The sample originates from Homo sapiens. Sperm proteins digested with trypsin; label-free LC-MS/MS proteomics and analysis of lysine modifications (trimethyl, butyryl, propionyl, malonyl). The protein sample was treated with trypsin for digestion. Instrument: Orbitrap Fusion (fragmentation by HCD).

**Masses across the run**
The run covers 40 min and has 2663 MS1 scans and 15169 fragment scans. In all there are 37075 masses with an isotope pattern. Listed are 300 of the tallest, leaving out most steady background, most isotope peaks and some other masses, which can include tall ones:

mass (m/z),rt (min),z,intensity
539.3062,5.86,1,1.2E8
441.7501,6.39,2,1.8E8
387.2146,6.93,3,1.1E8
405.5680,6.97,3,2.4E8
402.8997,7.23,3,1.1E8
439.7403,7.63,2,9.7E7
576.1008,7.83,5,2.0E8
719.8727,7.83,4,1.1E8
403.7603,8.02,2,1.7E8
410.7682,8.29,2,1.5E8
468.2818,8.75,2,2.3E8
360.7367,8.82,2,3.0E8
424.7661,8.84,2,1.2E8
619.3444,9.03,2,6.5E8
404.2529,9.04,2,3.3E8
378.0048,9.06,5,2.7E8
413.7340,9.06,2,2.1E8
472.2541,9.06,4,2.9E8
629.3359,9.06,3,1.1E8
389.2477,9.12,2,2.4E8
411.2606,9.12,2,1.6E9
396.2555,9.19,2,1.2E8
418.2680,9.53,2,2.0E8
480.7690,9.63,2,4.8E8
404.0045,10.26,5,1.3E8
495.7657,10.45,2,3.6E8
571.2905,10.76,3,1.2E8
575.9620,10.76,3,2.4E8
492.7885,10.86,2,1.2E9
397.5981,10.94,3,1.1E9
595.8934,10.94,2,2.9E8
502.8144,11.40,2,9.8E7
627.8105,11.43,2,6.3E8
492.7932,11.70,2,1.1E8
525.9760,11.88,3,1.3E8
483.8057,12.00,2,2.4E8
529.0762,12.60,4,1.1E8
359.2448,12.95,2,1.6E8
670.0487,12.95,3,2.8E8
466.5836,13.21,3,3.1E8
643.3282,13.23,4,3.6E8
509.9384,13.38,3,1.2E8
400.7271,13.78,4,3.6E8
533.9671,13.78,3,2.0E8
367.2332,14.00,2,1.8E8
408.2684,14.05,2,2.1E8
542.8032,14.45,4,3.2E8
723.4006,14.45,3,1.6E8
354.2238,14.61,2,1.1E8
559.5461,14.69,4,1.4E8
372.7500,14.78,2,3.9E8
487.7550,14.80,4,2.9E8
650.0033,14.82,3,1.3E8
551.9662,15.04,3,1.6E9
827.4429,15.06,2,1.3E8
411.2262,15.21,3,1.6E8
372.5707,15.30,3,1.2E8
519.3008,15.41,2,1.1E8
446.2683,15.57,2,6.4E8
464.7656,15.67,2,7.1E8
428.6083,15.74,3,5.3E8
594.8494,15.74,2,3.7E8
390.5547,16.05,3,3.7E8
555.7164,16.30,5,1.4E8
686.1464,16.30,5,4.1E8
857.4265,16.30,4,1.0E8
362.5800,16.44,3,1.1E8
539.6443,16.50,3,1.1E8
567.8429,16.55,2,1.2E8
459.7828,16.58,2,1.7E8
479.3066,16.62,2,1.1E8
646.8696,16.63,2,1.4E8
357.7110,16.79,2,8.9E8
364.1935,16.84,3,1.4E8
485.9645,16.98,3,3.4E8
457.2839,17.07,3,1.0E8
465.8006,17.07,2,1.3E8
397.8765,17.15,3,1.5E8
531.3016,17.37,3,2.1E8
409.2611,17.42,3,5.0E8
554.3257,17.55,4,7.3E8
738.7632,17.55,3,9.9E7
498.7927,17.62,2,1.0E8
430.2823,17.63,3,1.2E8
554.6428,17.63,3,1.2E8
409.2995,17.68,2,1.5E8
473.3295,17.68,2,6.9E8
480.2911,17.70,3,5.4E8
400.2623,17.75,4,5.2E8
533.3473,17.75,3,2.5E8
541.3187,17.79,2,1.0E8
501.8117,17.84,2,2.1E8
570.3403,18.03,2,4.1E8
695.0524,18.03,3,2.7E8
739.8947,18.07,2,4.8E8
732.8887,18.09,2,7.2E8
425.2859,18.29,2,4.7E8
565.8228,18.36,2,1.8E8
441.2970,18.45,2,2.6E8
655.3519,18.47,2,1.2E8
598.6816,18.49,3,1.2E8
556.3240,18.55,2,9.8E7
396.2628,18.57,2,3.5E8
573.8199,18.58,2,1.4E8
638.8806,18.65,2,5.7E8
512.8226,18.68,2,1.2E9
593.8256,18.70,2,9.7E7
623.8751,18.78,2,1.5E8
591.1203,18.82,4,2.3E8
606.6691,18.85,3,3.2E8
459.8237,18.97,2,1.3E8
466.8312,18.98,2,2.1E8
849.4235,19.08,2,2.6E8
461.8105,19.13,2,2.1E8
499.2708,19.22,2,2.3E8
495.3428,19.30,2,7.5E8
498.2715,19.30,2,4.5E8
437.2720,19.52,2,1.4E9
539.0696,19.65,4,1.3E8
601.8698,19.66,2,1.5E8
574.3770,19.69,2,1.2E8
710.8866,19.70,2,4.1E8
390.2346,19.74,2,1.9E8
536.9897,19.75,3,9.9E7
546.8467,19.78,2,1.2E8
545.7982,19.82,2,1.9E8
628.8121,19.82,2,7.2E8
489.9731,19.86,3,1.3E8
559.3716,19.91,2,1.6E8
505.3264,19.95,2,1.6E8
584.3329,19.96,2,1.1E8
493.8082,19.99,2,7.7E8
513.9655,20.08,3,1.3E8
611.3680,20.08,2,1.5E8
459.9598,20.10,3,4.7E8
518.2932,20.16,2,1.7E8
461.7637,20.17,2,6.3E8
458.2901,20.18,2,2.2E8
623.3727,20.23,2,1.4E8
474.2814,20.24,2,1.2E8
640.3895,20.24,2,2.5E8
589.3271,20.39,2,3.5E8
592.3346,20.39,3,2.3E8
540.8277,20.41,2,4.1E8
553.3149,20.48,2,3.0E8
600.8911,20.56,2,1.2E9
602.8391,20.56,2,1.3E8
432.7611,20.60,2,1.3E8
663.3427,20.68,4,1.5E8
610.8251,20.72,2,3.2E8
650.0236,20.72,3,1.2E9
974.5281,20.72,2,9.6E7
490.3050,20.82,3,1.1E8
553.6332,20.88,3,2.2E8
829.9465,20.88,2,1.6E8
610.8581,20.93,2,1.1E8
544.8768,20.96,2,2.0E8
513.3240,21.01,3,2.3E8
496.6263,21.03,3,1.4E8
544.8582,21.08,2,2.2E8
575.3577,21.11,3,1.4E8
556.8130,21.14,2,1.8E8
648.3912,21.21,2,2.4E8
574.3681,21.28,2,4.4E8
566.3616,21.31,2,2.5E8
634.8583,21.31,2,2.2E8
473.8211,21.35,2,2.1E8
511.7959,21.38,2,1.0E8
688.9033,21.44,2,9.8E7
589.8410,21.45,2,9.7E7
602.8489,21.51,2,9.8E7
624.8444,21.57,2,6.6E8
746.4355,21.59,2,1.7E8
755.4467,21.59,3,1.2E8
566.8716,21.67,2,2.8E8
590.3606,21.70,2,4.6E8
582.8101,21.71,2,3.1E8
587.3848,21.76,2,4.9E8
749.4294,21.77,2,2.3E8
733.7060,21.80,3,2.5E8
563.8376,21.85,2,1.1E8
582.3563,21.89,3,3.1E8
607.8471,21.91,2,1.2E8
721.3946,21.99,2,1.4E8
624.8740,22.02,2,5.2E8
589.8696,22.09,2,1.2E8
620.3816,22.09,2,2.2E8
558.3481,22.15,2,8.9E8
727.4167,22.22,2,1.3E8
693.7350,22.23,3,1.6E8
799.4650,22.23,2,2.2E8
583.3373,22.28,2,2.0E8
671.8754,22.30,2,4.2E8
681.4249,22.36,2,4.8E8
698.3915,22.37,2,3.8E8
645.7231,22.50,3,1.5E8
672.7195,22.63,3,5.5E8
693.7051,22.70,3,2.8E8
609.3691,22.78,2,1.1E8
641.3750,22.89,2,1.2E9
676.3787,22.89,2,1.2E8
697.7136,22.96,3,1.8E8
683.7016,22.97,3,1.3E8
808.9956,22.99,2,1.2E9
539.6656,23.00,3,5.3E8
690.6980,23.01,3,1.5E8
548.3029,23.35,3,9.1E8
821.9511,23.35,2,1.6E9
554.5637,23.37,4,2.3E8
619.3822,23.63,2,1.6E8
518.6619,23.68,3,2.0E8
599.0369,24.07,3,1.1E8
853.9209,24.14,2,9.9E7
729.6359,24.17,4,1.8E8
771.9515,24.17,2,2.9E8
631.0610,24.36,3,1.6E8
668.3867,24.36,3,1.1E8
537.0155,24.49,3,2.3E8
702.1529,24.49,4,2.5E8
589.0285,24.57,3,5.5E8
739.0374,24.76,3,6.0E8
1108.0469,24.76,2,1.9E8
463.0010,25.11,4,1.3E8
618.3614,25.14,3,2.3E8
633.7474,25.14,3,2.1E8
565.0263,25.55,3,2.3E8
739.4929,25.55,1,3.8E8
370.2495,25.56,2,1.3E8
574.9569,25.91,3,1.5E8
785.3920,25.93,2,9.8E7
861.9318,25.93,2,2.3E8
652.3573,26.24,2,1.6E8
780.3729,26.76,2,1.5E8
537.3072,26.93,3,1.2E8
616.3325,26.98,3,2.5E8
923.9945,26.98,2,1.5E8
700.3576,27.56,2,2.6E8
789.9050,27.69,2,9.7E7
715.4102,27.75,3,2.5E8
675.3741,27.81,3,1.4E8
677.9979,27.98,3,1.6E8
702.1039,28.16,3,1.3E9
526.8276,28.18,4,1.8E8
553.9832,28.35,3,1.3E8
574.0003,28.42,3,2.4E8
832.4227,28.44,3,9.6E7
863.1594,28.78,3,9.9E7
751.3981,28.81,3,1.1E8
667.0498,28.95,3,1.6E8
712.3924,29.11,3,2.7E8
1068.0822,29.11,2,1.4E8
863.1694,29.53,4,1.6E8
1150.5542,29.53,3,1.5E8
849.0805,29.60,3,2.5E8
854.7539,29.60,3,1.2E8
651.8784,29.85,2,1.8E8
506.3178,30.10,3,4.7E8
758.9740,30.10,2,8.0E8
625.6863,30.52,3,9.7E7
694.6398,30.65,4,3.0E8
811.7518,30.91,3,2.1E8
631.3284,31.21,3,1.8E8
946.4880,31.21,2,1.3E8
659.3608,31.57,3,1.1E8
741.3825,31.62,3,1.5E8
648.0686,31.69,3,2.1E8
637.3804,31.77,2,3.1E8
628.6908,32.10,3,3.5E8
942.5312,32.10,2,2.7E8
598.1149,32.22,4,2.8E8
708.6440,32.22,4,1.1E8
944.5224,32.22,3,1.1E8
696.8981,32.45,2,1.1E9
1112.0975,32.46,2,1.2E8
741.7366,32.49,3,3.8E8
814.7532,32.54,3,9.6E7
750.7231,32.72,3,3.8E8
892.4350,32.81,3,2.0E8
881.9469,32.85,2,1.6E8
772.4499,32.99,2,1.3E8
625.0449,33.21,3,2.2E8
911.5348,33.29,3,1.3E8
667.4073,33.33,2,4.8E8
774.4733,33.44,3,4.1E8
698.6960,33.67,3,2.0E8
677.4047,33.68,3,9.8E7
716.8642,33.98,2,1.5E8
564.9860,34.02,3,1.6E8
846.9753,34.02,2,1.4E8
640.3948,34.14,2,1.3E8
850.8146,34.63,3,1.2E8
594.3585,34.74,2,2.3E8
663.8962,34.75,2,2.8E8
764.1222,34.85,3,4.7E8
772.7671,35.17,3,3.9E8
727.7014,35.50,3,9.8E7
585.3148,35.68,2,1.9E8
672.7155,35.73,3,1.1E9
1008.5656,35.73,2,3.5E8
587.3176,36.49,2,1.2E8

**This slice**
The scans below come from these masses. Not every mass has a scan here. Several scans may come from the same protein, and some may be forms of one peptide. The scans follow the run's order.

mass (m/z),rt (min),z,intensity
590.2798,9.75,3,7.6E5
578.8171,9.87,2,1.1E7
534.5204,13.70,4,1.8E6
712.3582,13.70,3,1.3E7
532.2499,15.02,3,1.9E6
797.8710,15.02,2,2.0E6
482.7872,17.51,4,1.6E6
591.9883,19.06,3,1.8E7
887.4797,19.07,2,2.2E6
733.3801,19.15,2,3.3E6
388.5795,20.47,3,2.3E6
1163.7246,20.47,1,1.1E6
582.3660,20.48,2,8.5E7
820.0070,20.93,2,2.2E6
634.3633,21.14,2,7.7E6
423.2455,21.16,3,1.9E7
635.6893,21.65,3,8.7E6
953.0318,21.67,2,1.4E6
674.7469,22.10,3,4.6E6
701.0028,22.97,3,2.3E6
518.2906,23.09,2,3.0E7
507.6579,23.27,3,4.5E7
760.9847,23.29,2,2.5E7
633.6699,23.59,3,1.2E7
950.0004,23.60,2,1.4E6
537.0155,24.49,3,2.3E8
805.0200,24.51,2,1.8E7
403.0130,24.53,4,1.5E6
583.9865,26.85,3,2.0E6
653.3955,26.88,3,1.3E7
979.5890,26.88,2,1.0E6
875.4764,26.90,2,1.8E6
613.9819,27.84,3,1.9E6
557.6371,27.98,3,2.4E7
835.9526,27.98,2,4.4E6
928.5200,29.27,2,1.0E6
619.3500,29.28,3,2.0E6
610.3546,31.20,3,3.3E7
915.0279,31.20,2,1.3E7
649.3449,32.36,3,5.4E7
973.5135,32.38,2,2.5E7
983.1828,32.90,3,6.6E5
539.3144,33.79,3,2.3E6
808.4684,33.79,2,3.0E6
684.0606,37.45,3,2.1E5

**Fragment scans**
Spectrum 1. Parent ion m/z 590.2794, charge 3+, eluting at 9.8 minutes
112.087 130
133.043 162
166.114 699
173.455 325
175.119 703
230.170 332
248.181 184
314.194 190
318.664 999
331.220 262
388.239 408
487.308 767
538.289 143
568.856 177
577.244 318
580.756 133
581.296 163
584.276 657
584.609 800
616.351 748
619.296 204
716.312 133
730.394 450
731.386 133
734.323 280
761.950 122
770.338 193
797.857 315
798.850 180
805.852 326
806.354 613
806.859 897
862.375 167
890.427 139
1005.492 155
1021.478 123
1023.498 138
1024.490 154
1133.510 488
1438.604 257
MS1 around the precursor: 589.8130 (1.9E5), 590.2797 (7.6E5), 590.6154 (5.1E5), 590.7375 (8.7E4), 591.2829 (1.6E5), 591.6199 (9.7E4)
First choice: [+229.1629]-SAVENC[+57.0215]QDSW[+31.9898]RR [90%]
Protein: 6-phosphogluconate dehydrogenase, decarboxylating (PGD, P52209)
Marked peaks:
- 112.09: R-NH3 immonium
- 133.04: C(cam) immonium
- 166.11: y2++
- 175.12: y1+
- 230.17: whole tag
- 314.19: y2-NH3+
- 318.66: y4++
- 331.22: y2+
- 388.24: b2+
- 487.31: b3+
- 577.24: y8++
- 584.28: p-H2O+++
- 584.61: p-NH3+++
- 616.35: b4+
- 619.30: y4-NH3+
- 730.39: b5+
- 734.32: y5-NH3+
- 797.86: b11++
- 862.38: y6-NH3+
- 890.43: b6+
- 1133.51: b8+
- 1438.60: b10+

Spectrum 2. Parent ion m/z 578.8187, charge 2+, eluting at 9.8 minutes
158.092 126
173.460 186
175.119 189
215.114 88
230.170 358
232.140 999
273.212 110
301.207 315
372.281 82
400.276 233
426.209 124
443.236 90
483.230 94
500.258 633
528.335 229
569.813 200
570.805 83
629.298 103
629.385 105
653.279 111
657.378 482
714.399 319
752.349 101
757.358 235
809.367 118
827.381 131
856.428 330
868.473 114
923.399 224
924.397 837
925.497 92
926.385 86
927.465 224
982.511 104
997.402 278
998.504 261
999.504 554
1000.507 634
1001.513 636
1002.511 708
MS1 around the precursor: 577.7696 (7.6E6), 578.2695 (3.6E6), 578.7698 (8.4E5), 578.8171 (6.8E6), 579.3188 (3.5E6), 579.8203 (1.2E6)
First choice: [+229.1629]-AVQEGPGGGR [99%]
Protein: Cilia- and flagella- associated protein 210 (CFAP210, Q0VFZ6)
Marked peaks:
- 158.09: y1-NH3+
- 175.12: y1+
- 215.11: y2-NH3+
- 230.17: whole tag
- 232.14: y2+
- 273.21: a1+
- 301.21: b1+
- 372.28: a2+
- 400.28: b2+
- 426.21: y5-NH3+
- 443.24: y5+
- 483.23: y6-NH3+
- 500.26: y6+
- 528.34: b3+
- 569.81: p-H2O++
- 629.30: y7+
- 629.39: a4+
- 657.38: b4+
- 714.40: b5+
- 757.36: y8+
- 856.43: y9+
- 868.47: b7+
- 925.50: b8+
- 982.51: b9+

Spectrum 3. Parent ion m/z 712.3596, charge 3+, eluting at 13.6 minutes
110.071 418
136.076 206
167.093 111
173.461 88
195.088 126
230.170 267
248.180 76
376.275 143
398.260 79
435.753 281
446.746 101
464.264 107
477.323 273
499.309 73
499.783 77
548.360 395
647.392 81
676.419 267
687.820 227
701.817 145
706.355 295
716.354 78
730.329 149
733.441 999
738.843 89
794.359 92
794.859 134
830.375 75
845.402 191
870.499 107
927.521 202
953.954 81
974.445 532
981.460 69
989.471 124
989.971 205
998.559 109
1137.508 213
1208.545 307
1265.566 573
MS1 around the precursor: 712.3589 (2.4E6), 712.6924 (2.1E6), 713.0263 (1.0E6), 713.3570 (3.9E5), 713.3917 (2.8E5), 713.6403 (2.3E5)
First choice: [+229.1629]-PATGC[+57.0215]EEYAGHGQATK[+229.1629] [99%]
Protein: Golgi-associated RAB2 interactor protein 4 (GARIN4, Q8IYT1)
Marked peaks:
- 110.07: H immonium
- 136.08: Y immonium
- 167.09: internal GH-CO
- 195.09: internal GH
- 230.17: whole tag
- 376.28: y1+
- 398.26: b2+
- 435.75: y6++
- 464.26: y7++
- 477.32: y2+
- 499.31: b3+
- 499.78: y8++
- 548.36: y3+
- 676.42: y4+
- 701.82: b11++
- 706.36: p-H2O+++
- 716.35: b5+
- 730.33: b12++
- 733.44: y5+
- 794.36: b13++
- 794.86: b13++ isotope
- 845.40: b6+
- 870.50: y6+
- 927.52: y7+
- 974.45: b7+
- 998.56: y8+
- 1137.51: b8+
- 1208.55: b9+
- 1265.57: b10+

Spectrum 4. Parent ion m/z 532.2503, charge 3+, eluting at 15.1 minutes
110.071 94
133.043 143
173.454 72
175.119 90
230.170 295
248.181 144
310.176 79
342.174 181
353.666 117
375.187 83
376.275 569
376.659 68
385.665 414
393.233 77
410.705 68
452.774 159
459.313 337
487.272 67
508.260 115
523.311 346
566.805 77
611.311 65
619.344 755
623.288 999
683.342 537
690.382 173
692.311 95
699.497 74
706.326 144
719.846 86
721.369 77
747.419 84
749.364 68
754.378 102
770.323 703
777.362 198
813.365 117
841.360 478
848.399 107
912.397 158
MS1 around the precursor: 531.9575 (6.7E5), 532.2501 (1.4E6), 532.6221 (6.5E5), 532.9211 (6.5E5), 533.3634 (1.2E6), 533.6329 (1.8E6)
First choice: [+229.1629]-YDDM[+15.9949]AAC[+57.0215]M[+15.9949]K[+229.1629] [99%]
Protein: 14-3-3 protein zeta/delta (YWHAZ, P63104)
Marked peaks:
- 133.04: C(cam) immonium
- 230.17: whole tag
- 310.18: y3-CH4SO++
- 342.17: y3++
- 376.28: y1+
- 393.23: b1+
- 459.31: y2-CH4SO+
- 508.26: b2+
- 523.31: y2+
- 619.34: y3-CH4SO+
- 623.29: b3+
- 683.34: y3+
- 690.38: y4-CH4SO+
- 706.33: b4-CH4SO+
- 754.38: y4+
- 770.32: b4+
- 777.36: b5-CH4SO+
- 813.37: a5+
- 841.36: b5+
- 848.40: b6-CH4SO+
- 912.40: b6+

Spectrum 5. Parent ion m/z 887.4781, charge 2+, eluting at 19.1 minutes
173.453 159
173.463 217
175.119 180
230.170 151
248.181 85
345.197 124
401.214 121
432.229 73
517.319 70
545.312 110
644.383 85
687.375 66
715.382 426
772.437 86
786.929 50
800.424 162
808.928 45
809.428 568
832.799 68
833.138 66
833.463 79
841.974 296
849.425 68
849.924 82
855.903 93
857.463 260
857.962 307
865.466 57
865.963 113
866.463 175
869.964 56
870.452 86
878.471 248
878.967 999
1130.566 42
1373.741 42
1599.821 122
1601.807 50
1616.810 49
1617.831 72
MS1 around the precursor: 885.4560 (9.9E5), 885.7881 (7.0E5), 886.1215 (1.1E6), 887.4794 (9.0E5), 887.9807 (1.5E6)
First choice: [+229.1629]-DSIVQLC[+57.0215]TARPER [99%]
Protein: cAMP-dependent protein kinase type I-alpha regulatory subunit (PRKAR1A, P10644)
Marked peaks:
- 175.12: y1+
- 230.17: whole tag
- 345.20: b1+
- 401.21: y3+
- 432.23: b2+
- 517.32: a3+
- 545.31: b3+
- 644.38: b4+
- 687.38: b10++
- 715.38: y12++
- 772.44: b5+
- 800.42: b12++
- 878.47: p-H2O++
- 878.97: p-NH3++
- 1130.57: y9+
- 1373.74: b10+

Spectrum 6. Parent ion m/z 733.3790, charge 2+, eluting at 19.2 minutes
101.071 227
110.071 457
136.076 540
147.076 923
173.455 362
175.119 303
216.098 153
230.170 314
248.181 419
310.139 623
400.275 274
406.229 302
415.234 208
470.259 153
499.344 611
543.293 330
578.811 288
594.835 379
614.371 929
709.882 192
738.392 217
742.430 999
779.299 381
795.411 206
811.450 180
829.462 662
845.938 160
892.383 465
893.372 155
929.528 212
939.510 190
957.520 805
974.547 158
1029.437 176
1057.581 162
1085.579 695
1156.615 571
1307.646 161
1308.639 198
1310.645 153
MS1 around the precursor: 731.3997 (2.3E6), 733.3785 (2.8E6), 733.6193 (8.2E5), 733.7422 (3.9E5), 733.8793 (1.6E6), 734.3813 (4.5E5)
First choice: [+229.1629]-GIVDQSQQAYQ [99%]
Protein: 14-3-3 protein zeta/delta (YWHAZ, P63104)
Marked peaks:
- 101.07: Q immonium
- 136.08: Y immonium
- 147.08: y1+
- 216.10: internal QS
- 230.17: whole tag
- 310.14: y2+
- 400.28: b2+
- 499.34: b3+
- 614.37: b4+
- 742.43: b5+
- 811.45: b6-H2O+
- 829.46: b6+
- 929.53: a7+
- 939.51: b7-H2O+
- 957.52: b7+
- 1057.58: a8+
- 1085.58: b8+
- 1156.62: b9+

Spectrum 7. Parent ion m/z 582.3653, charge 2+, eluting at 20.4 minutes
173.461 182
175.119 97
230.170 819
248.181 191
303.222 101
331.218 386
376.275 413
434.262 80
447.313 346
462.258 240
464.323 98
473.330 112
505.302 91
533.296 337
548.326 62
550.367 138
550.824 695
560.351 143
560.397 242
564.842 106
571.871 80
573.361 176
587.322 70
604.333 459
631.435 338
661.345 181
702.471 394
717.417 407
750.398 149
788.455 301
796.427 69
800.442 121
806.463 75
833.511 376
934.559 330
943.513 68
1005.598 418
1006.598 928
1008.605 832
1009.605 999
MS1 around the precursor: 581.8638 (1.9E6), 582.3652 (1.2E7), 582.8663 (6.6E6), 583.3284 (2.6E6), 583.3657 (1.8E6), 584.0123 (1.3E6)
First choice: [+229.1629]-TMAALAK[+229.1629] [99%]
Protein: cAMP-dependent protein kinase type I-alpha regulatory subunit (PRKAR1A, P10644)
Marked peaks:
- 230.17: whole tag
- 303.22: a1+
- 331.22: b1+
- 376.28: y1+
- 434.26: a2+
- 447.31: y2+
- 462.26: b2+
- 505.30: a3+
- 533.30: b3+
- 560.40: y3+
- 573.36: p-H2O++
- 604.33: b4+
- 631.44: y4+
- 702.47: y5+
- 717.42: b5+
- 788.46: b6+
- 833.51: y6+

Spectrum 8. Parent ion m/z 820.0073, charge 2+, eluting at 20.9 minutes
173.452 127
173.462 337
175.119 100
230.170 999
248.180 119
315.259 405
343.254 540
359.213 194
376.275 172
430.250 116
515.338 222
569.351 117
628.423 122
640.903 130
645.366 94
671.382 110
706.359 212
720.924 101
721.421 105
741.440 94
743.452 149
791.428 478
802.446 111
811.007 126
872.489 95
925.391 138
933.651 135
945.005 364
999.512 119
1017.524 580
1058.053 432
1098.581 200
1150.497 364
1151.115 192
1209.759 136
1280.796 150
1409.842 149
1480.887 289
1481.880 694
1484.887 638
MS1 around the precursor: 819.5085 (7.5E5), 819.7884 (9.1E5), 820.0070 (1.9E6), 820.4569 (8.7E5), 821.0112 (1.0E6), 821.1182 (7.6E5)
First choice: [+229.1629]-EAFEISK[+229.1629]K[+229.1629] [55%]
Protein: 14-3-3 protein zeta/delta (YWHAZ, P63104) (or a close relative), if the peptide is right
Marked peaks:
- 230.17: whole tag
- 359.21: b1+
- 376.28: y1+
- 430.25: b2+
- 640.90: y7++
- 706.36: b4+
- 811.01: p-H2O++
- 933.65: y4+
- 1209.76: y6+
- 1280.80: y7+

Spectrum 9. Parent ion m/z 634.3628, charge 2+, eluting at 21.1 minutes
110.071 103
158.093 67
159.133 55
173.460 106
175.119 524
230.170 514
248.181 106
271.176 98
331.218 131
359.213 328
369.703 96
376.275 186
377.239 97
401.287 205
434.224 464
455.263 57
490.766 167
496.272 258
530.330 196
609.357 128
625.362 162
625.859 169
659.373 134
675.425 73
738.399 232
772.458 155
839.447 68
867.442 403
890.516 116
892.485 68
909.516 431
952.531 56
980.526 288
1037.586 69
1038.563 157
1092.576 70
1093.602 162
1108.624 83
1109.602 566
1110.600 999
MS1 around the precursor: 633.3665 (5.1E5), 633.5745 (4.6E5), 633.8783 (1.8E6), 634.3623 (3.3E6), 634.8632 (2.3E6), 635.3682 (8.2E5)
First choice: [+229.1629]-EHIEELLR [99%]
Protein: COP9 signalosome complex subunit 2 (COPS2, P61201)
Marked peaks:
- 110.07: H immonium
- 158.09: y1-NH3+
- 175.12: y1+
- 230.17: whole tag
- 271.18: y2-NH3+
- 331.22: a1+
- 359.21: b1+
- 369.70: b4++
- 401.29: y3+
- 434.22: b5++
- 455.26: y7++
- 490.77: b6++
- 496.27: b2+
- 530.33: y4+
- 609.36: b3+
- 625.36: p-H2O++
- 625.86: p-H2O++ isotope
- 659.37: y5+
- 738.40: b4+
- 772.46: y6+
- 839.45: a5+
- 867.44: b5+
- 892.49: y7-NH3+
- 909.52: y7+
- 952.53: a6+
- 980.53: b6+
- 1093.60: b7+

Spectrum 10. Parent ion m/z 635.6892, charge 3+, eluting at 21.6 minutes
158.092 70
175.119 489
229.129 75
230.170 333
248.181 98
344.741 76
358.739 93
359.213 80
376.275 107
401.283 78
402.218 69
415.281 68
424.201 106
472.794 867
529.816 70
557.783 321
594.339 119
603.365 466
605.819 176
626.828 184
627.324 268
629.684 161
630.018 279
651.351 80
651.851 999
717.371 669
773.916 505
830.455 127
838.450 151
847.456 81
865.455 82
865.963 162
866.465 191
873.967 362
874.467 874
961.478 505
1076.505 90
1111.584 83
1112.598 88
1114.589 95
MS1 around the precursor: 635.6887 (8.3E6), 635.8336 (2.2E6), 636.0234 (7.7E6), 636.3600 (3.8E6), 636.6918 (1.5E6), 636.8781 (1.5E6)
First choice: [+229.1629]-EK[+229.1629]LDNEDMIIAR [99%]
Protein: Cilia- and flagella- associated protein 210 (CFAP210, Q0VFZ6)
Marked peaks:
- 158.09: y1-NH3+
- 175.12: y1+
- 229.13: y2-NH3+
- 230.17: whole tag
- 358.74: b2++
- 359.21: b1+
- 415.28: b3++
- 472.79: b4++
- 529.82: b5++
- 594.34: b6++
- 603.37: y5+
- 629.68: p-H2O+++
- 630.02: p-NH3+++
- 651.85: b7++
- 717.37: b8++
- 773.92: b9++
- 830.46: b10++
- 961.48: y8+
- 1076.51: y9+

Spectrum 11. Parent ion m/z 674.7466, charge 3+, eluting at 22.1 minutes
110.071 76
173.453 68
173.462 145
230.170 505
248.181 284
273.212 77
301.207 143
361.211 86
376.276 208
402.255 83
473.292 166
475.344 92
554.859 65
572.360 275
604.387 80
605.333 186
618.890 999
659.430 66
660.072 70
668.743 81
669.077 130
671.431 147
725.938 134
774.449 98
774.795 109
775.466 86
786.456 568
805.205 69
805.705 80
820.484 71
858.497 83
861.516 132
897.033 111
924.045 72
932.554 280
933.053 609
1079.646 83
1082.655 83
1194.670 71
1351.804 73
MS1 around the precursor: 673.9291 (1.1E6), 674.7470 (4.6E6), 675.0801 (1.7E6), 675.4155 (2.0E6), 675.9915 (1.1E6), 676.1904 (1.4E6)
First choice: [+229.1629]-ATAVVDGAFK[+229.1629]EVK[+229.1629] [99%]
Protein: Peroxiredoxin-2 (PRDX2, P32119)
Marked peaks:
- 230.17: whole tag
- 273.21: a1+
- 301.21: b1+
- 376.28: y1+
- 402.26: b2+
- 473.29: b3+
- 475.34: y2+
- 554.86: y5++
- 572.36: b4+
- 604.39: y3+
- 618.89: y7++
- 668.74: p-H2O+++
- 669.08: p-H2O+++ isotope
- 671.43: b5+
- 725.94: y9++
- 774.45: b11++
- 775.47: y10++
- 786.46: b6+
- 861.52: y12++
- 1351.80: y8+

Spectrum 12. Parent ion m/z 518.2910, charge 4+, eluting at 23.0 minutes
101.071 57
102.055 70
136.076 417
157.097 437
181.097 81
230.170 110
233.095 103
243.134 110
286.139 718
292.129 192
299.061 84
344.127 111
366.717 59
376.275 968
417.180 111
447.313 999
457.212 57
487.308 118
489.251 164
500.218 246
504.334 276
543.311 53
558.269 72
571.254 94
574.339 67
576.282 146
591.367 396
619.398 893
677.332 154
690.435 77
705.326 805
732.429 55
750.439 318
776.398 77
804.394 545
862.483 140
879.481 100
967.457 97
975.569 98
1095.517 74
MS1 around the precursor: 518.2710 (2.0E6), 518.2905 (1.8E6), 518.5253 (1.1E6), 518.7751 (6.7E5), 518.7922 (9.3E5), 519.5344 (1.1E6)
First choice: unknown

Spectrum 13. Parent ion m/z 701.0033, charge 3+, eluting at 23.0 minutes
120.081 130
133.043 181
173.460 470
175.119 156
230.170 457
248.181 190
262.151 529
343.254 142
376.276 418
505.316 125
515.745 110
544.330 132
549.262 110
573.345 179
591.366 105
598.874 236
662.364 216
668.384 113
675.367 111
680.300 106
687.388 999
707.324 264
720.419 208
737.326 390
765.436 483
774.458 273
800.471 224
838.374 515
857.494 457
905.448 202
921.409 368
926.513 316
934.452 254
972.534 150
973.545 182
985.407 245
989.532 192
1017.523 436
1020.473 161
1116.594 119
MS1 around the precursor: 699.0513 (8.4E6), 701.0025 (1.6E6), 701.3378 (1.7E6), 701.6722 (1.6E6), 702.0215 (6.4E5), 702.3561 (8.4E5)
First choice: [+229.1629]-ITENIGC[+57.0215]VM[+15.9949]TGMTADSR [99%]
Protein: Proteasome subunit alpha type-6 (PSMA6, P60900)
Marked peaks:
- 133.04: C(cam) immonium
- 175.12: y1+
- 230.17: whole tag
- 262.15: y2+
- 343.25: b1+
- 549.26: y5+
- 573.35: b3+
- 680.30: y6+
- 687.39: b4+
- 737.33: y7+
- 800.47: b5+
- 838.37: y8+
- 857.49: b6+
- 921.41: y9-CH4SO+
- 985.41: y9+
- 989.53: a7+
- 1017.52: b7+
- 1020.47: y10-CH4SO+
- 1116.59: b8+

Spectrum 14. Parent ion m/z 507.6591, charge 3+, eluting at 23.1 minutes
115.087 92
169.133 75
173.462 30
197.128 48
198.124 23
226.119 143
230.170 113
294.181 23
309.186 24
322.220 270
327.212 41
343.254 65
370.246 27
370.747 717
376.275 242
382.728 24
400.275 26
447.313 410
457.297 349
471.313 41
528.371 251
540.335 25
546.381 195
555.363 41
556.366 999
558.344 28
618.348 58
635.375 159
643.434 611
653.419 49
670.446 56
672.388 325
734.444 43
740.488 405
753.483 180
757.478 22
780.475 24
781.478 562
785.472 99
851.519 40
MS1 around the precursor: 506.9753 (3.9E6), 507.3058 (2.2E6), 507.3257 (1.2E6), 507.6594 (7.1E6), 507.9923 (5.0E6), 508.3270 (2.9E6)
First choice: [+229.1629]-LNVPQPPVAK[+229.1629] [99%]
Protein: Coiled-coil domain-containing protein 200 (CCDC200, A0A1B0GVQ3)
Marked peaks:
- 169.13: internal VP-CO
- 197.13: internal VP
- 198.12: internal PQ-CO
- 226.12: internal PQ
- 230.17: whole tag
- 294.18: internal PPV
- 322.22: y4++
- 343.25: b1+
- 370.75: y5++
- 376.28: y1+
- 447.31: y2+
- 457.30: b2+
- 528.37: a3+
- 546.38: y3+
- 556.37: b3+
- 643.43: y4+
- 653.42: b4+
- 740.49: y5+
- 753.48: a5+
- 781.48: b5+
- 851.52: y6-NH3+
Likely also present: [+229.1629]-VAASNIVQMK[+229.1629] (3+, m/z 506.97): b2+ 400.28, b3+ 471.31, b4+ 558.34, y3+ 635.38, b5+ 672.39, y4+ 734.44, b6+ 785.47

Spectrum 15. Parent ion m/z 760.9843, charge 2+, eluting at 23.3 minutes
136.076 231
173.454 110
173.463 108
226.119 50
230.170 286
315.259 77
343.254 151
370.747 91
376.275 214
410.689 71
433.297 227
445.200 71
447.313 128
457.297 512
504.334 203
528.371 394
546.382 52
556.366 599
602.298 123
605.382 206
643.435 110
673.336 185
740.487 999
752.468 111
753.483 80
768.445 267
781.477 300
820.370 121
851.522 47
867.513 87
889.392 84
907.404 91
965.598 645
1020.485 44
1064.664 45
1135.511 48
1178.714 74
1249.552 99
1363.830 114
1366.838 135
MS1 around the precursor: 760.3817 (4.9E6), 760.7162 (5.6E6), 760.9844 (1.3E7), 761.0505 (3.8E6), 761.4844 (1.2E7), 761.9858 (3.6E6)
Same neutral mass as scan 14, at another charge and at about the same time. The peaks in common include that scan's b3+, b5+, y1+, y2+, y3+, y4+, y5+ and y5++.
First choice: [+229.1629]-LNVPQPPVAK[+229.1629] [99%]
Protein: Coiled-coil domain-containing protein 200 (CCDC200, A0A1B0GVQ3)
Marked peaks:
- 226.12: internal PQ
- 230.17: whole tag
- 315.26: a1+
- 343.25: b1+
- 370.75: y5++
- 376.28: y1+
- 447.31: y2+
- 457.30: b2+
- 528.37: a3+
- 546.38: y3+
- 556.37: b3+
- 643.44: y4+
- 740.49: y5+
- 752.47: p-NH3++
- 753.48: a5+
- 781.48: b5+
- 851.52: y6-NH3+
- 965.60: y7+
- 1064.66: y8+
- 1178.71: y9+
Likely also present: [+229.1629]-GEADAM[+15.9949]SLDGGYVYTAGK[+229.1629] (3+, m/z 760.38): y2+ 433.30, y3+ 504.33, b4+ 602.30, y4+ 605.38, b5+ 673.34, y5+ 768.45, b6+ 820.37, y6+ 867.51, b7+ 907.40, b8+ 1020.49, b9+ 1135.51, b11+ 1249.55

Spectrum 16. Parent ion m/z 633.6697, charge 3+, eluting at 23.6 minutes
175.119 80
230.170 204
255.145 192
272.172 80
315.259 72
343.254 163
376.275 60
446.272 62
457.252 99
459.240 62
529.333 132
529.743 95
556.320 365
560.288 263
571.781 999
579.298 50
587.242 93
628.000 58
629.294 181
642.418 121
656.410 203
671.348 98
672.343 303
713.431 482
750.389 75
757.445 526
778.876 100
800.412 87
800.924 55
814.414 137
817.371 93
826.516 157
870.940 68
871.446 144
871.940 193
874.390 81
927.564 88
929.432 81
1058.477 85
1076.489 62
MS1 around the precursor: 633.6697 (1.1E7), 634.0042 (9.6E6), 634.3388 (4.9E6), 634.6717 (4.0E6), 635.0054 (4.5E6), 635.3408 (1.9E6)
First choice: [+229.1629]-IWLN[+0.9840]GREEDVGQPR [99%]
Protein: Diphosphomevalonate decarboxylase (MVD, P53602)
Marked peaks:
- 175.12: y1+
- 230.17: whole tag
- 255.15: y2-NH3+
- 272.17: y2+
- 315.26: a1+
- 343.25: b1+
- 457.25: y4+
- 529.33: b2+
- 556.32: y5+
- 571.78: y10++
- 629.29: y11++
- 642.42: b3+
- 671.35: y6+
- 672.34: b9++
- 750.39: b11++
- 757.45: b4+
- 778.88: y13++
- 814.41: b12++
- 929.43: y8+

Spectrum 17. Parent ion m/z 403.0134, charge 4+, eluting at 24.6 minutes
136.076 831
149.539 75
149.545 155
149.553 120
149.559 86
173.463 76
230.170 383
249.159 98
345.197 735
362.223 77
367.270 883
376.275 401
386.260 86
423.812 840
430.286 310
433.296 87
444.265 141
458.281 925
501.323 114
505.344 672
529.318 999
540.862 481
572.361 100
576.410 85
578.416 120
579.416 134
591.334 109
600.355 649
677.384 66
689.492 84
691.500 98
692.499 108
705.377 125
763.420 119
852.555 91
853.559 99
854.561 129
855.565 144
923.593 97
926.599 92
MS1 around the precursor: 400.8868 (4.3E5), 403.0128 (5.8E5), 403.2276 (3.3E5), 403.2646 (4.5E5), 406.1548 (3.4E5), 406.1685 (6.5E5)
First choice: [+229.1629]-DIAAYIK[+229.1629]K[+229.1629] [99%]
Protein: Dynein light chain 2, cytoplasmic (DYNLL2, Q96FJ2)
Marked peaks:
- 136.08: Y immonium
- 230.17: whole tag
- 345.20: b1+
- 367.27: y2++
- 376.28: y1+
- 423.81: y3++
- 430.29: a2+
- 458.28: b2+
- 501.32: a3+
- 505.34: y4++
- 529.32: b3+
- 540.86: y5++
- 572.36: a4+
- 600.36: b4+
- 763.42: b5+

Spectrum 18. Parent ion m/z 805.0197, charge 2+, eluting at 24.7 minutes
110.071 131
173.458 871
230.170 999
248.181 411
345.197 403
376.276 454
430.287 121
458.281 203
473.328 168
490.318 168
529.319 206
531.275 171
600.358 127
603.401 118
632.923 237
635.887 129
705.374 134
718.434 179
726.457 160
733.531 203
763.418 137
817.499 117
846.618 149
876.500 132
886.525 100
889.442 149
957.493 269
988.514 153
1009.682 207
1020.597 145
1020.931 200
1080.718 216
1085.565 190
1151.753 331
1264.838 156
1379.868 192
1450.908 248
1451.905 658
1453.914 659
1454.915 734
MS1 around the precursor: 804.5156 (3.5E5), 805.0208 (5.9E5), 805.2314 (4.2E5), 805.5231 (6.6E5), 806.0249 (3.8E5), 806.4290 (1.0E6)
Same neutral mass as scan 17, at another charge and at about the same time. The peaks in common include scan 17's b1+, b2+, b3+, b4+, b5+ and y1+.
First choice: [+229.1629]-DIAAYIK[+229.1629]K[+229.1629] [99%]
Protein: Dynein light chain 2, cytoplasmic (DYNLL2, Q96FJ2)
Marked peaks:
- 230.17: whole tag
- 345.20: b1+
- 376.28: y1+
- 430.29: a2+
- 458.28: b2+
- 529.32: b3+
- 600.36: b4+
- 632.92: y7++
- 733.53: y2+
- 763.42: b5+
- 846.62: y3+
- 876.50: b6+
- 1009.68: y4+
- 1080.72: y5+
- 1151.75: y6+
- 1264.84: y7+

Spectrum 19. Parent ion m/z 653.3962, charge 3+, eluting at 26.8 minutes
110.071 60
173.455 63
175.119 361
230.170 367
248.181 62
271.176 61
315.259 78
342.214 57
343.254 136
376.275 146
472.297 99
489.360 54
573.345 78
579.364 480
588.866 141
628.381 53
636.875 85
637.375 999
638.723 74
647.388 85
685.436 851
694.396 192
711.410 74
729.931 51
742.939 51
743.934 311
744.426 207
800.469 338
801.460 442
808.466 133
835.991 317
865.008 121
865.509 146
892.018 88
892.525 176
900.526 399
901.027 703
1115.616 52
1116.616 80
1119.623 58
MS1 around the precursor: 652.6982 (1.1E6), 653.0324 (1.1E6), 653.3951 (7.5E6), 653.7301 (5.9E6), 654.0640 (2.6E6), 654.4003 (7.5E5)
First choice: [+229.1629]-LETLDK[+229.1629]N[+0.9840]NVLAIR [99%]
Protein: Olfactomedin-4 (OLFM4, Q6UX06)
Marked peaks:
- 175.12: y1+
- 230.17: whole tag
- 271.18: y2-NH3+
- 315.26: a1+
- 342.21: y3-NH3+
- 343.25: b1+
- 472.30: b2+
- 573.35: b3+
- 579.36: y8++
- 636.88: y9++
- 637.38: b7++
- 647.39: p-H2O+++
- 685.44: y6+
- 694.40: b8++
- 743.93: b9++
- 800.47: y7+
- 801.46: b5+
- 808.47: y12++
- 835.99: b11++
- 892.53: b12++

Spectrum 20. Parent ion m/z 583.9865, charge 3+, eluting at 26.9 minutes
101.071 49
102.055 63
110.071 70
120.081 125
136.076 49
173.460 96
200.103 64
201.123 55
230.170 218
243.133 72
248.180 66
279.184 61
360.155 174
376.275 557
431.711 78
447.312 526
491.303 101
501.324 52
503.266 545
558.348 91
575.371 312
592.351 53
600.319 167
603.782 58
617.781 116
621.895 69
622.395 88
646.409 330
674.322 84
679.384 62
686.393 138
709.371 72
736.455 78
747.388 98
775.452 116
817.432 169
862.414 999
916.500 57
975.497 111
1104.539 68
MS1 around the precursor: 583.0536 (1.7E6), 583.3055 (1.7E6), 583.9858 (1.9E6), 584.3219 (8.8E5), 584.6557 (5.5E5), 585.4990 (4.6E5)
First choice: [+229.1629]-SADPFDLEAQAK[+229.1629] [99%]
Protein: Protein DDI1 homolog 2 (DDI2, Q5TDH0)
Marked peaks:
- 101.07: Q immonium
- 102.06: E immonium
- 120.08: F immonium
- 200.10: internal AQ
- 230.17: whole tag
- 243.13: internal LE
- 360.16: internal DPF
- 376.28: y1+
- 447.31: y2+
- 503.27: b3+
- 558.35: y3-NH3+
- 575.37: y3+
- 600.32: b4+
- 646.41: y4+
- 747.39: b5+
- 775.45: y5+
- 862.41: b6+
- 975.50: b7+
- 1104.54: b8+

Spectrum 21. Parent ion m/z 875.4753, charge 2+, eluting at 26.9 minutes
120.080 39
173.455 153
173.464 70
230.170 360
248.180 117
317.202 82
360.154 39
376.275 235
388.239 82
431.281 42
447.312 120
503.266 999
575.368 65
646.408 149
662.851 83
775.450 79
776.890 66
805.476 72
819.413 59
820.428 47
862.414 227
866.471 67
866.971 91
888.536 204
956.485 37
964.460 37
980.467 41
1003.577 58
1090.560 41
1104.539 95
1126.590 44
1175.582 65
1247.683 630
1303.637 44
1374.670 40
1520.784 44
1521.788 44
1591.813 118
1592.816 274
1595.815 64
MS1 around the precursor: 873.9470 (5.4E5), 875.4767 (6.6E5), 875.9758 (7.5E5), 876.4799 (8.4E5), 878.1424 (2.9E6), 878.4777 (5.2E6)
Same neutral mass as scan 20, at another charge and at about the same time. The peaks in common include that scan's b3+, b6+, b8+, y1+, y2+, y3+, y4+ and y5+.
First choice: [+229.1629]-SADPFDLEAQAK[+229.1629] [99%]
Protein: Protein DDI1 homolog 2 (DDI2, Q5TDH0)
Marked peaks:
- 120.08: F immonium
- 230.17: whole tag
- 317.20: b1+
- 360.15: internal DPF
- 376.28: y1+
- 388.24: b2+
- 447.31: y2+
- 503.27: b3+
- 575.37: y3+
- 646.41: y4+
- 775.45: y5+
- 862.41: b6+
- 866.47: p-H2O++
- 866.97: p-H2O++ isotope
- 888.54: y6+
- 1104.54: b8+
- 1175.58: b9+
- 1247.68: y9+
- 1303.64: b10+
- 1374.67: b11+

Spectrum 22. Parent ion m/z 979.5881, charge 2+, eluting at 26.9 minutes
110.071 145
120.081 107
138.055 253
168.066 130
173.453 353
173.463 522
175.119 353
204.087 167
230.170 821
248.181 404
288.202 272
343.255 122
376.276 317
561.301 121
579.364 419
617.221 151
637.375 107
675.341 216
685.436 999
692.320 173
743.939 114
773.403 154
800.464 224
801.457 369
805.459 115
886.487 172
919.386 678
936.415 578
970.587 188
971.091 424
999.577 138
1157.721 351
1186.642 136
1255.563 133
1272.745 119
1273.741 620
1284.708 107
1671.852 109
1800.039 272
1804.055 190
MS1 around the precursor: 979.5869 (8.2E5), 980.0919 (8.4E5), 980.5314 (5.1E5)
Same neutral mass as scan 19, in a different charge state and at about the same time. Shared peaks include that scan's b1+, b5+, b7++, y1+, y6+, y7+ and y8++.
First choice: [+229.1629]-LETLDK[+229.1629]N[+0.9840]NVLAIR [99%]
Protein: Olfactomedin-4 (OLFM4, Q6UX06)
Marked peaks:
- 175.12: y1+
- 230.17: whole tag
- 288.20: y2+
- 343.26: b1+
- 579.36: y8++
- 637.38: b7++
- 685.44: y6+
- 800.46: y7+
- 801.46: b5+
- 970.59: p-H2O++
- 971.09: p-H2O++ isotope
- 1157.72: y8+
- 1272.75: y9+
- 1273.74: b7+

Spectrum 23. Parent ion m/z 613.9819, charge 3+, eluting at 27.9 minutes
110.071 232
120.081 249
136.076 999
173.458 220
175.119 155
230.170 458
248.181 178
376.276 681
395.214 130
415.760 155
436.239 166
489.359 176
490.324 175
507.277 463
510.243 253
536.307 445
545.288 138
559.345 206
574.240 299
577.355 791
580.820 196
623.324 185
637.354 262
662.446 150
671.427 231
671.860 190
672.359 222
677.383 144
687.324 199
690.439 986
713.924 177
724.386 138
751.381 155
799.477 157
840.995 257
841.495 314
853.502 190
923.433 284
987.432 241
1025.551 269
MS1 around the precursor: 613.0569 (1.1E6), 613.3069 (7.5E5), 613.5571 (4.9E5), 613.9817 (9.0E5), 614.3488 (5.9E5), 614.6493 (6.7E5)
First choice: [+229.1629]-FLSLYGDQIDM[+15.9949]HR [99%]
Protein: Isochorismatase domain-containing protein 1 (ISOC1, Q96CN7)
Marked peaks:
- 110.07: H immonium
- 120.08: F immonium
- 136.08: Y immonium
- 175.12: y1+
- 230.17: whole tag
- 395.21: y3-CH4SO+
- 490.32: b2+
- 510.24: y4-CH4SO+
- 559.35: b3-H2O+
- 574.24: y4+
- 577.36: b3+
- 623.32: y5-CH4SO+
- 662.45: a4+
- 687.32: y5+
- 690.44: b4+
- 751.38: y6-CH4SO+
- 853.50: b5+
- 923.43: y8-CH4SO+
- 987.43: y8+
- 1025.55: b7+

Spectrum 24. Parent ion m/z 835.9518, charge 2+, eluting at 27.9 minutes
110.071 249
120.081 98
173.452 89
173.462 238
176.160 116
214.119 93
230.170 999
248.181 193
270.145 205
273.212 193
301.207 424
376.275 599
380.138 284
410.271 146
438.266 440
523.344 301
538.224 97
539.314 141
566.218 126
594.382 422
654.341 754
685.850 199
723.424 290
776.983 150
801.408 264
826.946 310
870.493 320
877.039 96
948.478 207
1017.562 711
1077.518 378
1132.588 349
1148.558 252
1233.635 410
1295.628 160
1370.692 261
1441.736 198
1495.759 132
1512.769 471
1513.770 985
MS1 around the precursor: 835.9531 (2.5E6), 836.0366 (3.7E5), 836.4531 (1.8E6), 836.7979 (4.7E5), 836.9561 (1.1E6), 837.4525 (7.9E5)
First choice: [+229.1629]-AHTDFFEAFK[+229.1629] [99%]
Protein: COP9 signalosome complex subunit 2 (COPS2, P61201)
Marked peaks:
- 110.07: H immonium
- 120.08: F immonium
- 230.17: whole tag
- 273.21: a1+
- 301.21: b1+
- 376.28: y1+
- 410.27: a2+
- 438.27: b2+
- 523.34: y2+
- 539.31: b3+
- 594.38: y3+
- 654.34: b4+
- 685.85: y9++
- 723.42: y4+
- 801.41: b5+
- 826.95: p-H2O++
- 870.49: y5+
- 948.48: b6+
- 1017.56: y6+
- 1077.52: b7+
- 1132.59: y7+
- 1148.56: b8+
- 1233.64: y8+
- 1295.63: b9+
- 1370.69: y9+

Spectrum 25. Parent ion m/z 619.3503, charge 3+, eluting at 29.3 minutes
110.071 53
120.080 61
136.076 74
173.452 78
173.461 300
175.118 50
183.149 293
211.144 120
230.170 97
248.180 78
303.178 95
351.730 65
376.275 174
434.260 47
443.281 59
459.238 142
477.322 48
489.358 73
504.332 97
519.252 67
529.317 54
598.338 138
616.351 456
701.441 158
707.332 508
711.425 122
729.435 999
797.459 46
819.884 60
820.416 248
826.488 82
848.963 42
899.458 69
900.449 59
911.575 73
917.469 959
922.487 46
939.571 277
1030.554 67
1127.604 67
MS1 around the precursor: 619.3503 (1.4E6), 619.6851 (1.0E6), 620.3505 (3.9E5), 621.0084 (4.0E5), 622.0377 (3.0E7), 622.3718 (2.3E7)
First choice: [+229.1629]-ELGSLPLPLSTSEQR [99%]
Protein: Syntaxin-12 (STX12, Q86Y82)
Marked peaks:
- 175.12: y1+
- 183.15: internal LP-CO
- 211.14: internal LP
- 230.17: whole tag
- 303.18: y2+
- 459.24: y8++
- 519.25: y4+
- 529.32: b3+
- 598.34: b4-H2O+
- 616.35: b4+
- 701.44: a5+
- 707.33: y6+
- 711.43: b5-H2O+
- 729.44: b5+
- 820.42: y7+
- 826.49: b6+
- 899.46: y8-H2O+
- 900.45: y8-NH3+
- 911.58: a7+
- 917.47: y8+
- 939.57: b7+
- 1030.55: y9+
- 1127.60: y10+

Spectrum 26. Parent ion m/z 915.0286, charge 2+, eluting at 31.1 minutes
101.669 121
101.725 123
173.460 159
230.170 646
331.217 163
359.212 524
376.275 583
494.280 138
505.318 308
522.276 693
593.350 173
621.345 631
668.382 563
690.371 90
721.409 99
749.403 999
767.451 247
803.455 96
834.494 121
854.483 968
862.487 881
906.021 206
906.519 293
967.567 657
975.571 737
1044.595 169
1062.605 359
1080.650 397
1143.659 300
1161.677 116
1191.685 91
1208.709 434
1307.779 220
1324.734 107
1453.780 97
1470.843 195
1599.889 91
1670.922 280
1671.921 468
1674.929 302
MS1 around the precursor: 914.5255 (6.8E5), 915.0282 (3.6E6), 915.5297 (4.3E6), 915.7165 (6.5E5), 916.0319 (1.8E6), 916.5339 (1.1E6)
First choice: [+229.1629]-EYVQLISVYEK[+229.1629] [99%]
Protein: Olfactomedin-4 (OLFM4, Q6UX06)
Marked peaks:
- 230.17: whole tag
- 331.22: a1+
- 359.21: b1+
- 376.28: y1+
- 494.28: a2+
- 505.32: y2+
- 522.28: b2+
- 593.35: a3+
- 621.35: b3+
- 668.38: y3+
- 721.41: a4+
- 749.40: b4+
- 767.45: y4+
- 834.49: a5+
- 854.48: y5+
- 862.49: b5+
- 906.02: p-H2O++
- 906.52: p-NH3++
- 967.57: y6+
- 975.57: b6+
- 1044.60: b7-H2O+
- 1062.61: b7+
- 1080.65: y7+
- 1143.66: b8-H2O+
- 1161.68: b8+
- 1191.69: y8-NH3+
- 1208.71: y8+
- 1307.78: y9+
- 1324.73: b9+
- 1453.78: b10+
- 1470.84: y10+

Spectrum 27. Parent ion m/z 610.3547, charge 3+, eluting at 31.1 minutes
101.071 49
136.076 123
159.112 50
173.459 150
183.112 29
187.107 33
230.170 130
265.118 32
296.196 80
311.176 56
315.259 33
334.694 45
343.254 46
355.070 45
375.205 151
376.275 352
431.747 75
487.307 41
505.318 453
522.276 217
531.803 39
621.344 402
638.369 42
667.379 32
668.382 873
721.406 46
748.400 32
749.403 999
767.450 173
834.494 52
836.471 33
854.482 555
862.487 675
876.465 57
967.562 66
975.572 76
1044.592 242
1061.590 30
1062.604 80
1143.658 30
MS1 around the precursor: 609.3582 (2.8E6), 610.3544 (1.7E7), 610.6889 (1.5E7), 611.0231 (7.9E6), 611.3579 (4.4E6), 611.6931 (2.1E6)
The same neutral mass as scan 26, in a different charge state and at about the same time. Shared peaks include that scan's b6+, b7+, y1+, y2+, y3+, y4+, y5+ and y6+.
First choice: [+229.1629]-EYVQLISVYEK[+229.1629] [99%]
Protein: Olfactomedin-4 (OLFM4, Q6UX06)
Marked peaks:
- 101.07: Q immonium
- 136.08: Y immonium
- 159.11: internal SV-CO
- 187.11: internal SV
- 230.17: whole tag
- 334.69: y3++
- 376.28: y1+
- 487.31: y2-H2O+
- 505.32: y2+
- 522.28: b2+
- 621.34: b3+
- 668.38: y3+
- 721.41: a4+
- 749.40: b4+
- 767.45: y4+
- 834.49: a5+
- 836.47: y5-H2O+
- 854.48: y5+
- 862.49: b5+
- 967.56: y6+
- 975.57: b6+
- 1044.59: b7-H2O+
- 1062.60: b7+
- 1143.66: b8-H2O+

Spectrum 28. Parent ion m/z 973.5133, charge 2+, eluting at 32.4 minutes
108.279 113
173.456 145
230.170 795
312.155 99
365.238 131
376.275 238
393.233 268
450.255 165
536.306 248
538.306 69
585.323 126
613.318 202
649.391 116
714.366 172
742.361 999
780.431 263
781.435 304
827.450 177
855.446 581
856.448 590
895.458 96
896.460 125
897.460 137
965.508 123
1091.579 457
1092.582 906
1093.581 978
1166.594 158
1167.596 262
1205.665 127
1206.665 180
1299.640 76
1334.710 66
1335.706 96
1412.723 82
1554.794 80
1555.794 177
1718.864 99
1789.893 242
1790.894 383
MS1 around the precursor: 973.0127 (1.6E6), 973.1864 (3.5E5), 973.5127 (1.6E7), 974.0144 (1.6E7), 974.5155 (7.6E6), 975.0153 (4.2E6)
First choice: [+229.1629]-YGYEIPVDMLC[+57.0215]K[+229.1629] [99%]
Protein: Proteasome subunit alpha type-6 (PSMA6, P60900)
Marked peaks:
- 230.17: whole tag
- 312.16: internal PVD
- 365.24: a1+
- 376.28: y1+
- 393.23: b1+
- 450.26: b2+
- 536.31: y2+
- 585.32: a3+
- 613.32: b3+
- 649.39: y3+
- 714.37: a4+
- 742.36: b4+
- 780.43: y4+
- 827.45: a5+
- 855.45: b5+
- 856.45: b5+ isotope
- 895.46: y5+
- 1091.58: y7+
- 1166.59: b8+

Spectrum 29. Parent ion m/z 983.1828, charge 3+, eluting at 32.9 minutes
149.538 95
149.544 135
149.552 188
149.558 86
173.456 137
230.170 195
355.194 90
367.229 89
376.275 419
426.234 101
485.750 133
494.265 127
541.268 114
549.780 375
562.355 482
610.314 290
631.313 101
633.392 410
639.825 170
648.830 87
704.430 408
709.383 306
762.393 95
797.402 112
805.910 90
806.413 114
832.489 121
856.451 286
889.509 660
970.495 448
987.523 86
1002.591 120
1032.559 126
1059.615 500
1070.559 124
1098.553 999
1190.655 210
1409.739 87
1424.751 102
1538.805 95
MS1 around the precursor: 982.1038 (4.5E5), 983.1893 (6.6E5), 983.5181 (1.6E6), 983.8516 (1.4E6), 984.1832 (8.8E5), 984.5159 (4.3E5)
First choice: [+229.1629]-HQDVFNQPTLNSFMGLGQAAWK[+229.1629] [99%]
Protein: Fumarylacetoacetase (FAH, P16930)
Marked peaks:
- 230.17: whole tag
- 355.19: b4++
- 367.23: b1+
- 376.28: y1+
- 426.23: internal PTLN
- 485.75: b6++
- 541.27: b7-NH3++
- 549.78: b7++
- 562.36: y2+
- 610.31: b3+
- 633.39: y3+
- 639.83: b9-H2O++
- 648.83: b9++
- 704.43: y4+
- 709.38: b4+
- 762.39: b11++
- 797.40: b12-NH3++
- 805.91: b12++
- 806.41: b12++ isotope
- 832.49: y5+
- 856.45: b5+
- 889.51: y6+
- 970.50: b6+
- 1002.59: y7+
- 1059.62: y8+
- 1070.56: a7+
- 1098.55: b7+
- 1190.66: y9+
- 1409.74: b10+
- 1424.75: y11+
- 1538.81: y12+

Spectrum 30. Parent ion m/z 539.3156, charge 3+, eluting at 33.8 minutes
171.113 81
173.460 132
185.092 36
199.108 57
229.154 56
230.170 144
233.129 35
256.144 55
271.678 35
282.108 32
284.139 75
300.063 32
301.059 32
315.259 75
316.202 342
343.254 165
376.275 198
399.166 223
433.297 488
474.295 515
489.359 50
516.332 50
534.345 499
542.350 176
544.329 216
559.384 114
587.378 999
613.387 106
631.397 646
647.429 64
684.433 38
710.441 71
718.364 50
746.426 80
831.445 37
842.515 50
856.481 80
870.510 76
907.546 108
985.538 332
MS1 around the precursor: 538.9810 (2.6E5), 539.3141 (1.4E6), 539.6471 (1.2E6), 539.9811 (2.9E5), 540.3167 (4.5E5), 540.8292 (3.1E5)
First choice: [+229.1629]-IMLPWDPTGK[+229.1629] [99%]
Protein: Small ribosomal subunit protein uS3 (RPS3, P23396)
Marked peaks:
- 171.11: internal PT-CO
- 199.11: internal PT
- 230.17: whole tag
- 256.14: internal PW-CO
- 284.14: internal PW
- 315.26: a1+
- 316.20: y4++
- 343.25: b1+
- 376.28: y1+
- 399.17: internal PWD
- 433.30: y2+
- 474.30: b2+
- 516.33: y3-H2O+
- 534.35: y3+
- 559.38: a3+
- 587.38: b3+
- 613.39: y4-H2O+
- 631.40: y4+
- 684.43: b4+
- 746.43: y5+
- 842.52: a5+
- 870.51: b5+
- 985.54: b6+

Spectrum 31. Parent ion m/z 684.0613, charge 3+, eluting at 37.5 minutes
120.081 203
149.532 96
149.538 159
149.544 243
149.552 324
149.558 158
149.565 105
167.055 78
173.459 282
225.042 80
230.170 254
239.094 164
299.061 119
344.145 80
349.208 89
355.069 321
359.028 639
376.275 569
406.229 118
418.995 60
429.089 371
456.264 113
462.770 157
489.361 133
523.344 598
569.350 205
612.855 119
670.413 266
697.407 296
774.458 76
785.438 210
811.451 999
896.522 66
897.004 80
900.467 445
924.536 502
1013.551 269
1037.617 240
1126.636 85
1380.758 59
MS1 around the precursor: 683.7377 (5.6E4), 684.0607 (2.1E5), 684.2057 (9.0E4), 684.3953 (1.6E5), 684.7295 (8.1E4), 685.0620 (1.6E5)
First choice: [+229.1629]-PELQNLLLDDFFK[+229.1629] [99%]
Protein: 6-phosphogluconate dehydrogenase, decarboxylating (PGD, P52209)
Marked peaks:
- 120.08: F immonium
- 230.17: whole tag
- 344.15: internal LDD
- 376.28: y1+
- 456.26: b2+
- 523.34: y2+
- 569.35: b3+
- 670.41: y3+
- 697.41: b4+
- 785.44: y4+
- 811.45: b5+
- 900.47: y5+
- 924.54: b6+
- 1013.55: y6+
- 1037.62: b7+
- 1126.64: y7+
- 1380.76: b10+

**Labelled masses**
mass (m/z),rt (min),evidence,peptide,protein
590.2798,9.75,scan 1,[+229.1629]-SAVENC[+57.0215]QDSW[+31.9898]RR,PGD
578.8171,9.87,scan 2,[+229.1629]-AVQEGPGGGR,CFAP210
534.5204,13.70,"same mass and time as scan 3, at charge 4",[+229.1629]-PATGC[+57.0215]EEYAGHGQATK[+229.1629],GARIN4
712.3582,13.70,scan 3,[+229.1629]-PATGC[+57.0215]EEYAGHGQATK[+229.1629],GARIN4
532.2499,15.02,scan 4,[+229.1629]-YDDM[+15.9949]AAC[+57.0215]M[+15.9949]K[+229.1629],YWHAZ
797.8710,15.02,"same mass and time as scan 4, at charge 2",[+229.1629]-YDDM[+15.9949]AAC[+57.0215]M[+15.9949]K[+229.1629],YWHAZ
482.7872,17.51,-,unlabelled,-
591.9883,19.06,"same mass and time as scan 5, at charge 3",[+229.1629]-DSIVQLC[+57.0215]TARPER,PRKAR1A
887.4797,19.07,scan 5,[+229.1629]-DSIVQLC[+57.0215]TARPER,PRKAR1A
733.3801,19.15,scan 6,[+229.1629]-GIVDQSQQAYQ,YWHAZ
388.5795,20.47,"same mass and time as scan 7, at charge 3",[+229.1629]-TMAALAK[+229.1629],PRKAR1A
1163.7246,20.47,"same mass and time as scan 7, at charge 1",[+229.1629]-TMAALAK[+229.1629],PRKAR1A
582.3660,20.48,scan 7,[+229.1629]-TMAALAK[+229.1629],PRKAR1A
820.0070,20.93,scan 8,[+229.1629]-EAFEISK[+229.1629]K[+229.1629] (uncertain),"YWHAZ (or a close relative), if the peptide is right"
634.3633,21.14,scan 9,[+229.1629]-EHIEELLR,COPS2
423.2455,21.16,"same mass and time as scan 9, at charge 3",[+229.1629]-EHIEELLR,COPS2
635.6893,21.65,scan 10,[+229.1629]-EK[+229.1629]LDNEDMIIAR,CFAP210
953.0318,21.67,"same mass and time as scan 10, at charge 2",[+229.1629]-EK[+229.1629]LDNEDMIIAR,CFAP210
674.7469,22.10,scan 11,[+229.1629]-ATAVVDGAFK[+229.1629]EVK[+229.1629],PRDX2
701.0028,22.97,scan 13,[+229.1629]-ITENIGC[+57.0215]VM[+15.9949]TGMTADSR,PSMA6
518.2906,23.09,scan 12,unlabelled,-
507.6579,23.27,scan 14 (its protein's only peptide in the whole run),[+229.1629]-LNVPQPPVAK[+229.1629],CCDC200 (rests on one peptide)
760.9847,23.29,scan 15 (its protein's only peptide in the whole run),[+229.1629]-LNVPQPPVAK[+229.1629],CCDC200 (rests on one peptide)
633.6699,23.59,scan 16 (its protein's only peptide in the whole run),[+229.1629]-IWLN[+0.9840]GREEDVGQPR,MVD (rests on one peptide)
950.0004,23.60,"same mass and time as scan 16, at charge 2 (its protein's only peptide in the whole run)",[+229.1629]-IWLN[+0.9840]GREEDVGQPR,MVD (rests on one peptide)
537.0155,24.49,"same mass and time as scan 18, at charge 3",[+229.1629]-DIAAYIK[+229.1629]K[+229.1629],DYNLL2
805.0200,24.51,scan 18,[+229.1629]-DIAAYIK[+229.1629]K[+229.1629],DYNLL2
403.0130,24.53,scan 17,[+229.1629]-DIAAYIK[+229.1629]K[+229.1629],DYNLL2
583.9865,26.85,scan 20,[+229.1629]-SADPFDLEAQAK[+229.1629],DDI2
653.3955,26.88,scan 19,[+229.1629]-LETLDK[+229.1629]N[+0.9840]NVLAIR,OLFM4
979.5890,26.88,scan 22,[+229.1629]-LETLDK[+229.1629]N[+0.9840]NVLAIR,OLFM4
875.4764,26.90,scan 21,[+229.1629]-SADPFDLEAQAK[+229.1629],DDI2
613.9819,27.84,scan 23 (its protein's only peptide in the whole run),[+229.1629]-FLSLYGDQIDM[+15.9949]HR,ISOC1 (rests on one peptide)
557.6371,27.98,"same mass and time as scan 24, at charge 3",[+229.1629]-AHTDFFEAFK[+229.1629],COPS2
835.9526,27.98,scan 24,[+229.1629]-AHTDFFEAFK[+229.1629],COPS2
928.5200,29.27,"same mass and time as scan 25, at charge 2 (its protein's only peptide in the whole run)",[+229.1629]-ELGSLPLPLSTSEQR,STX12 (rests on one peptide)
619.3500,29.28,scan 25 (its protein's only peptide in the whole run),[+229.1629]-ELGSLPLPLSTSEQR,STX12 (rests on one peptide)
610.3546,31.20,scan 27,[+229.1629]-EYVQLISVYEK[+229.1629],OLFM4
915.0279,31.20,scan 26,[+229.1629]-EYVQLISVYEK[+229.1629],OLFM4
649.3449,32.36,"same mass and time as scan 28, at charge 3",[+229.1629]-YGYEIPVDMLC[+57.0215]K[+229.1629],PSMA6
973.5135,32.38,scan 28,[+229.1629]-YGYEIPVDMLC[+57.0215]K[+229.1629],PSMA6
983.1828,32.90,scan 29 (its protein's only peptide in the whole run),[+229.1629]-HQDVFNQPTLNSFMGLGQAAWK[+229.1629],FAH (rests on one peptide)
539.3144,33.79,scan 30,[+229.1629]-IMLPWDPTGK[+229.1629],RPS3
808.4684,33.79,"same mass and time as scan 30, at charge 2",[+229.1629]-IMLPWDPTGK[+229.1629],RPS3
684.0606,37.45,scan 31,[+229.1629]-PELQNLLLDDFFK[+229.1629],PGD

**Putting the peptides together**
- Scans 1 and 31: 2 peptides of 6-phosphogluconate dehydrogenase, decarboxylating (PGD, P52209). These scans cover residues 384-408 of its 483 residues.
- Scans 2 and 10: 2 peptides of Cilia- and flagella- associated protein 210 (CFAP210, Q0VFZ6). These scans cover residues 339-350 and 496-505 of its 552 residues.
- Scans 4 and 6: 2 peptides of 14-3-3 protein zeta/delta (YWHAZ, P63104). These scans cover residues 19-27 and 140-150 of its 245 residues. Scan 8 may belong here too.
- Scans 5 and 7: 2 peptides of cAMP-dependent protein kinase type I-alpha regulatory subunit (PRKAR1A, P10644). These scans cover residues 33-45 and 124-130 of its 381 residues.
- Scans 9 and 24: 2 peptides of COP9 signalosome complex subunit 2 (COPS2, P61201). These scans cover residues 254-263 and 345-352 of its 443 residues.
- Scans 13 and 28: 2 peptides of Proteasome subunit alpha type-6 (PSMA6, P60900). These scans cover residues 72-88 and 105-116 of its 246 residues.
- Scans 19, 22, 26 and 27: 2 peptides of Olfactomedin-4 (OLFM4, Q6UX06). These scans cover residues 122-132 and 201-213 of its 510 residues.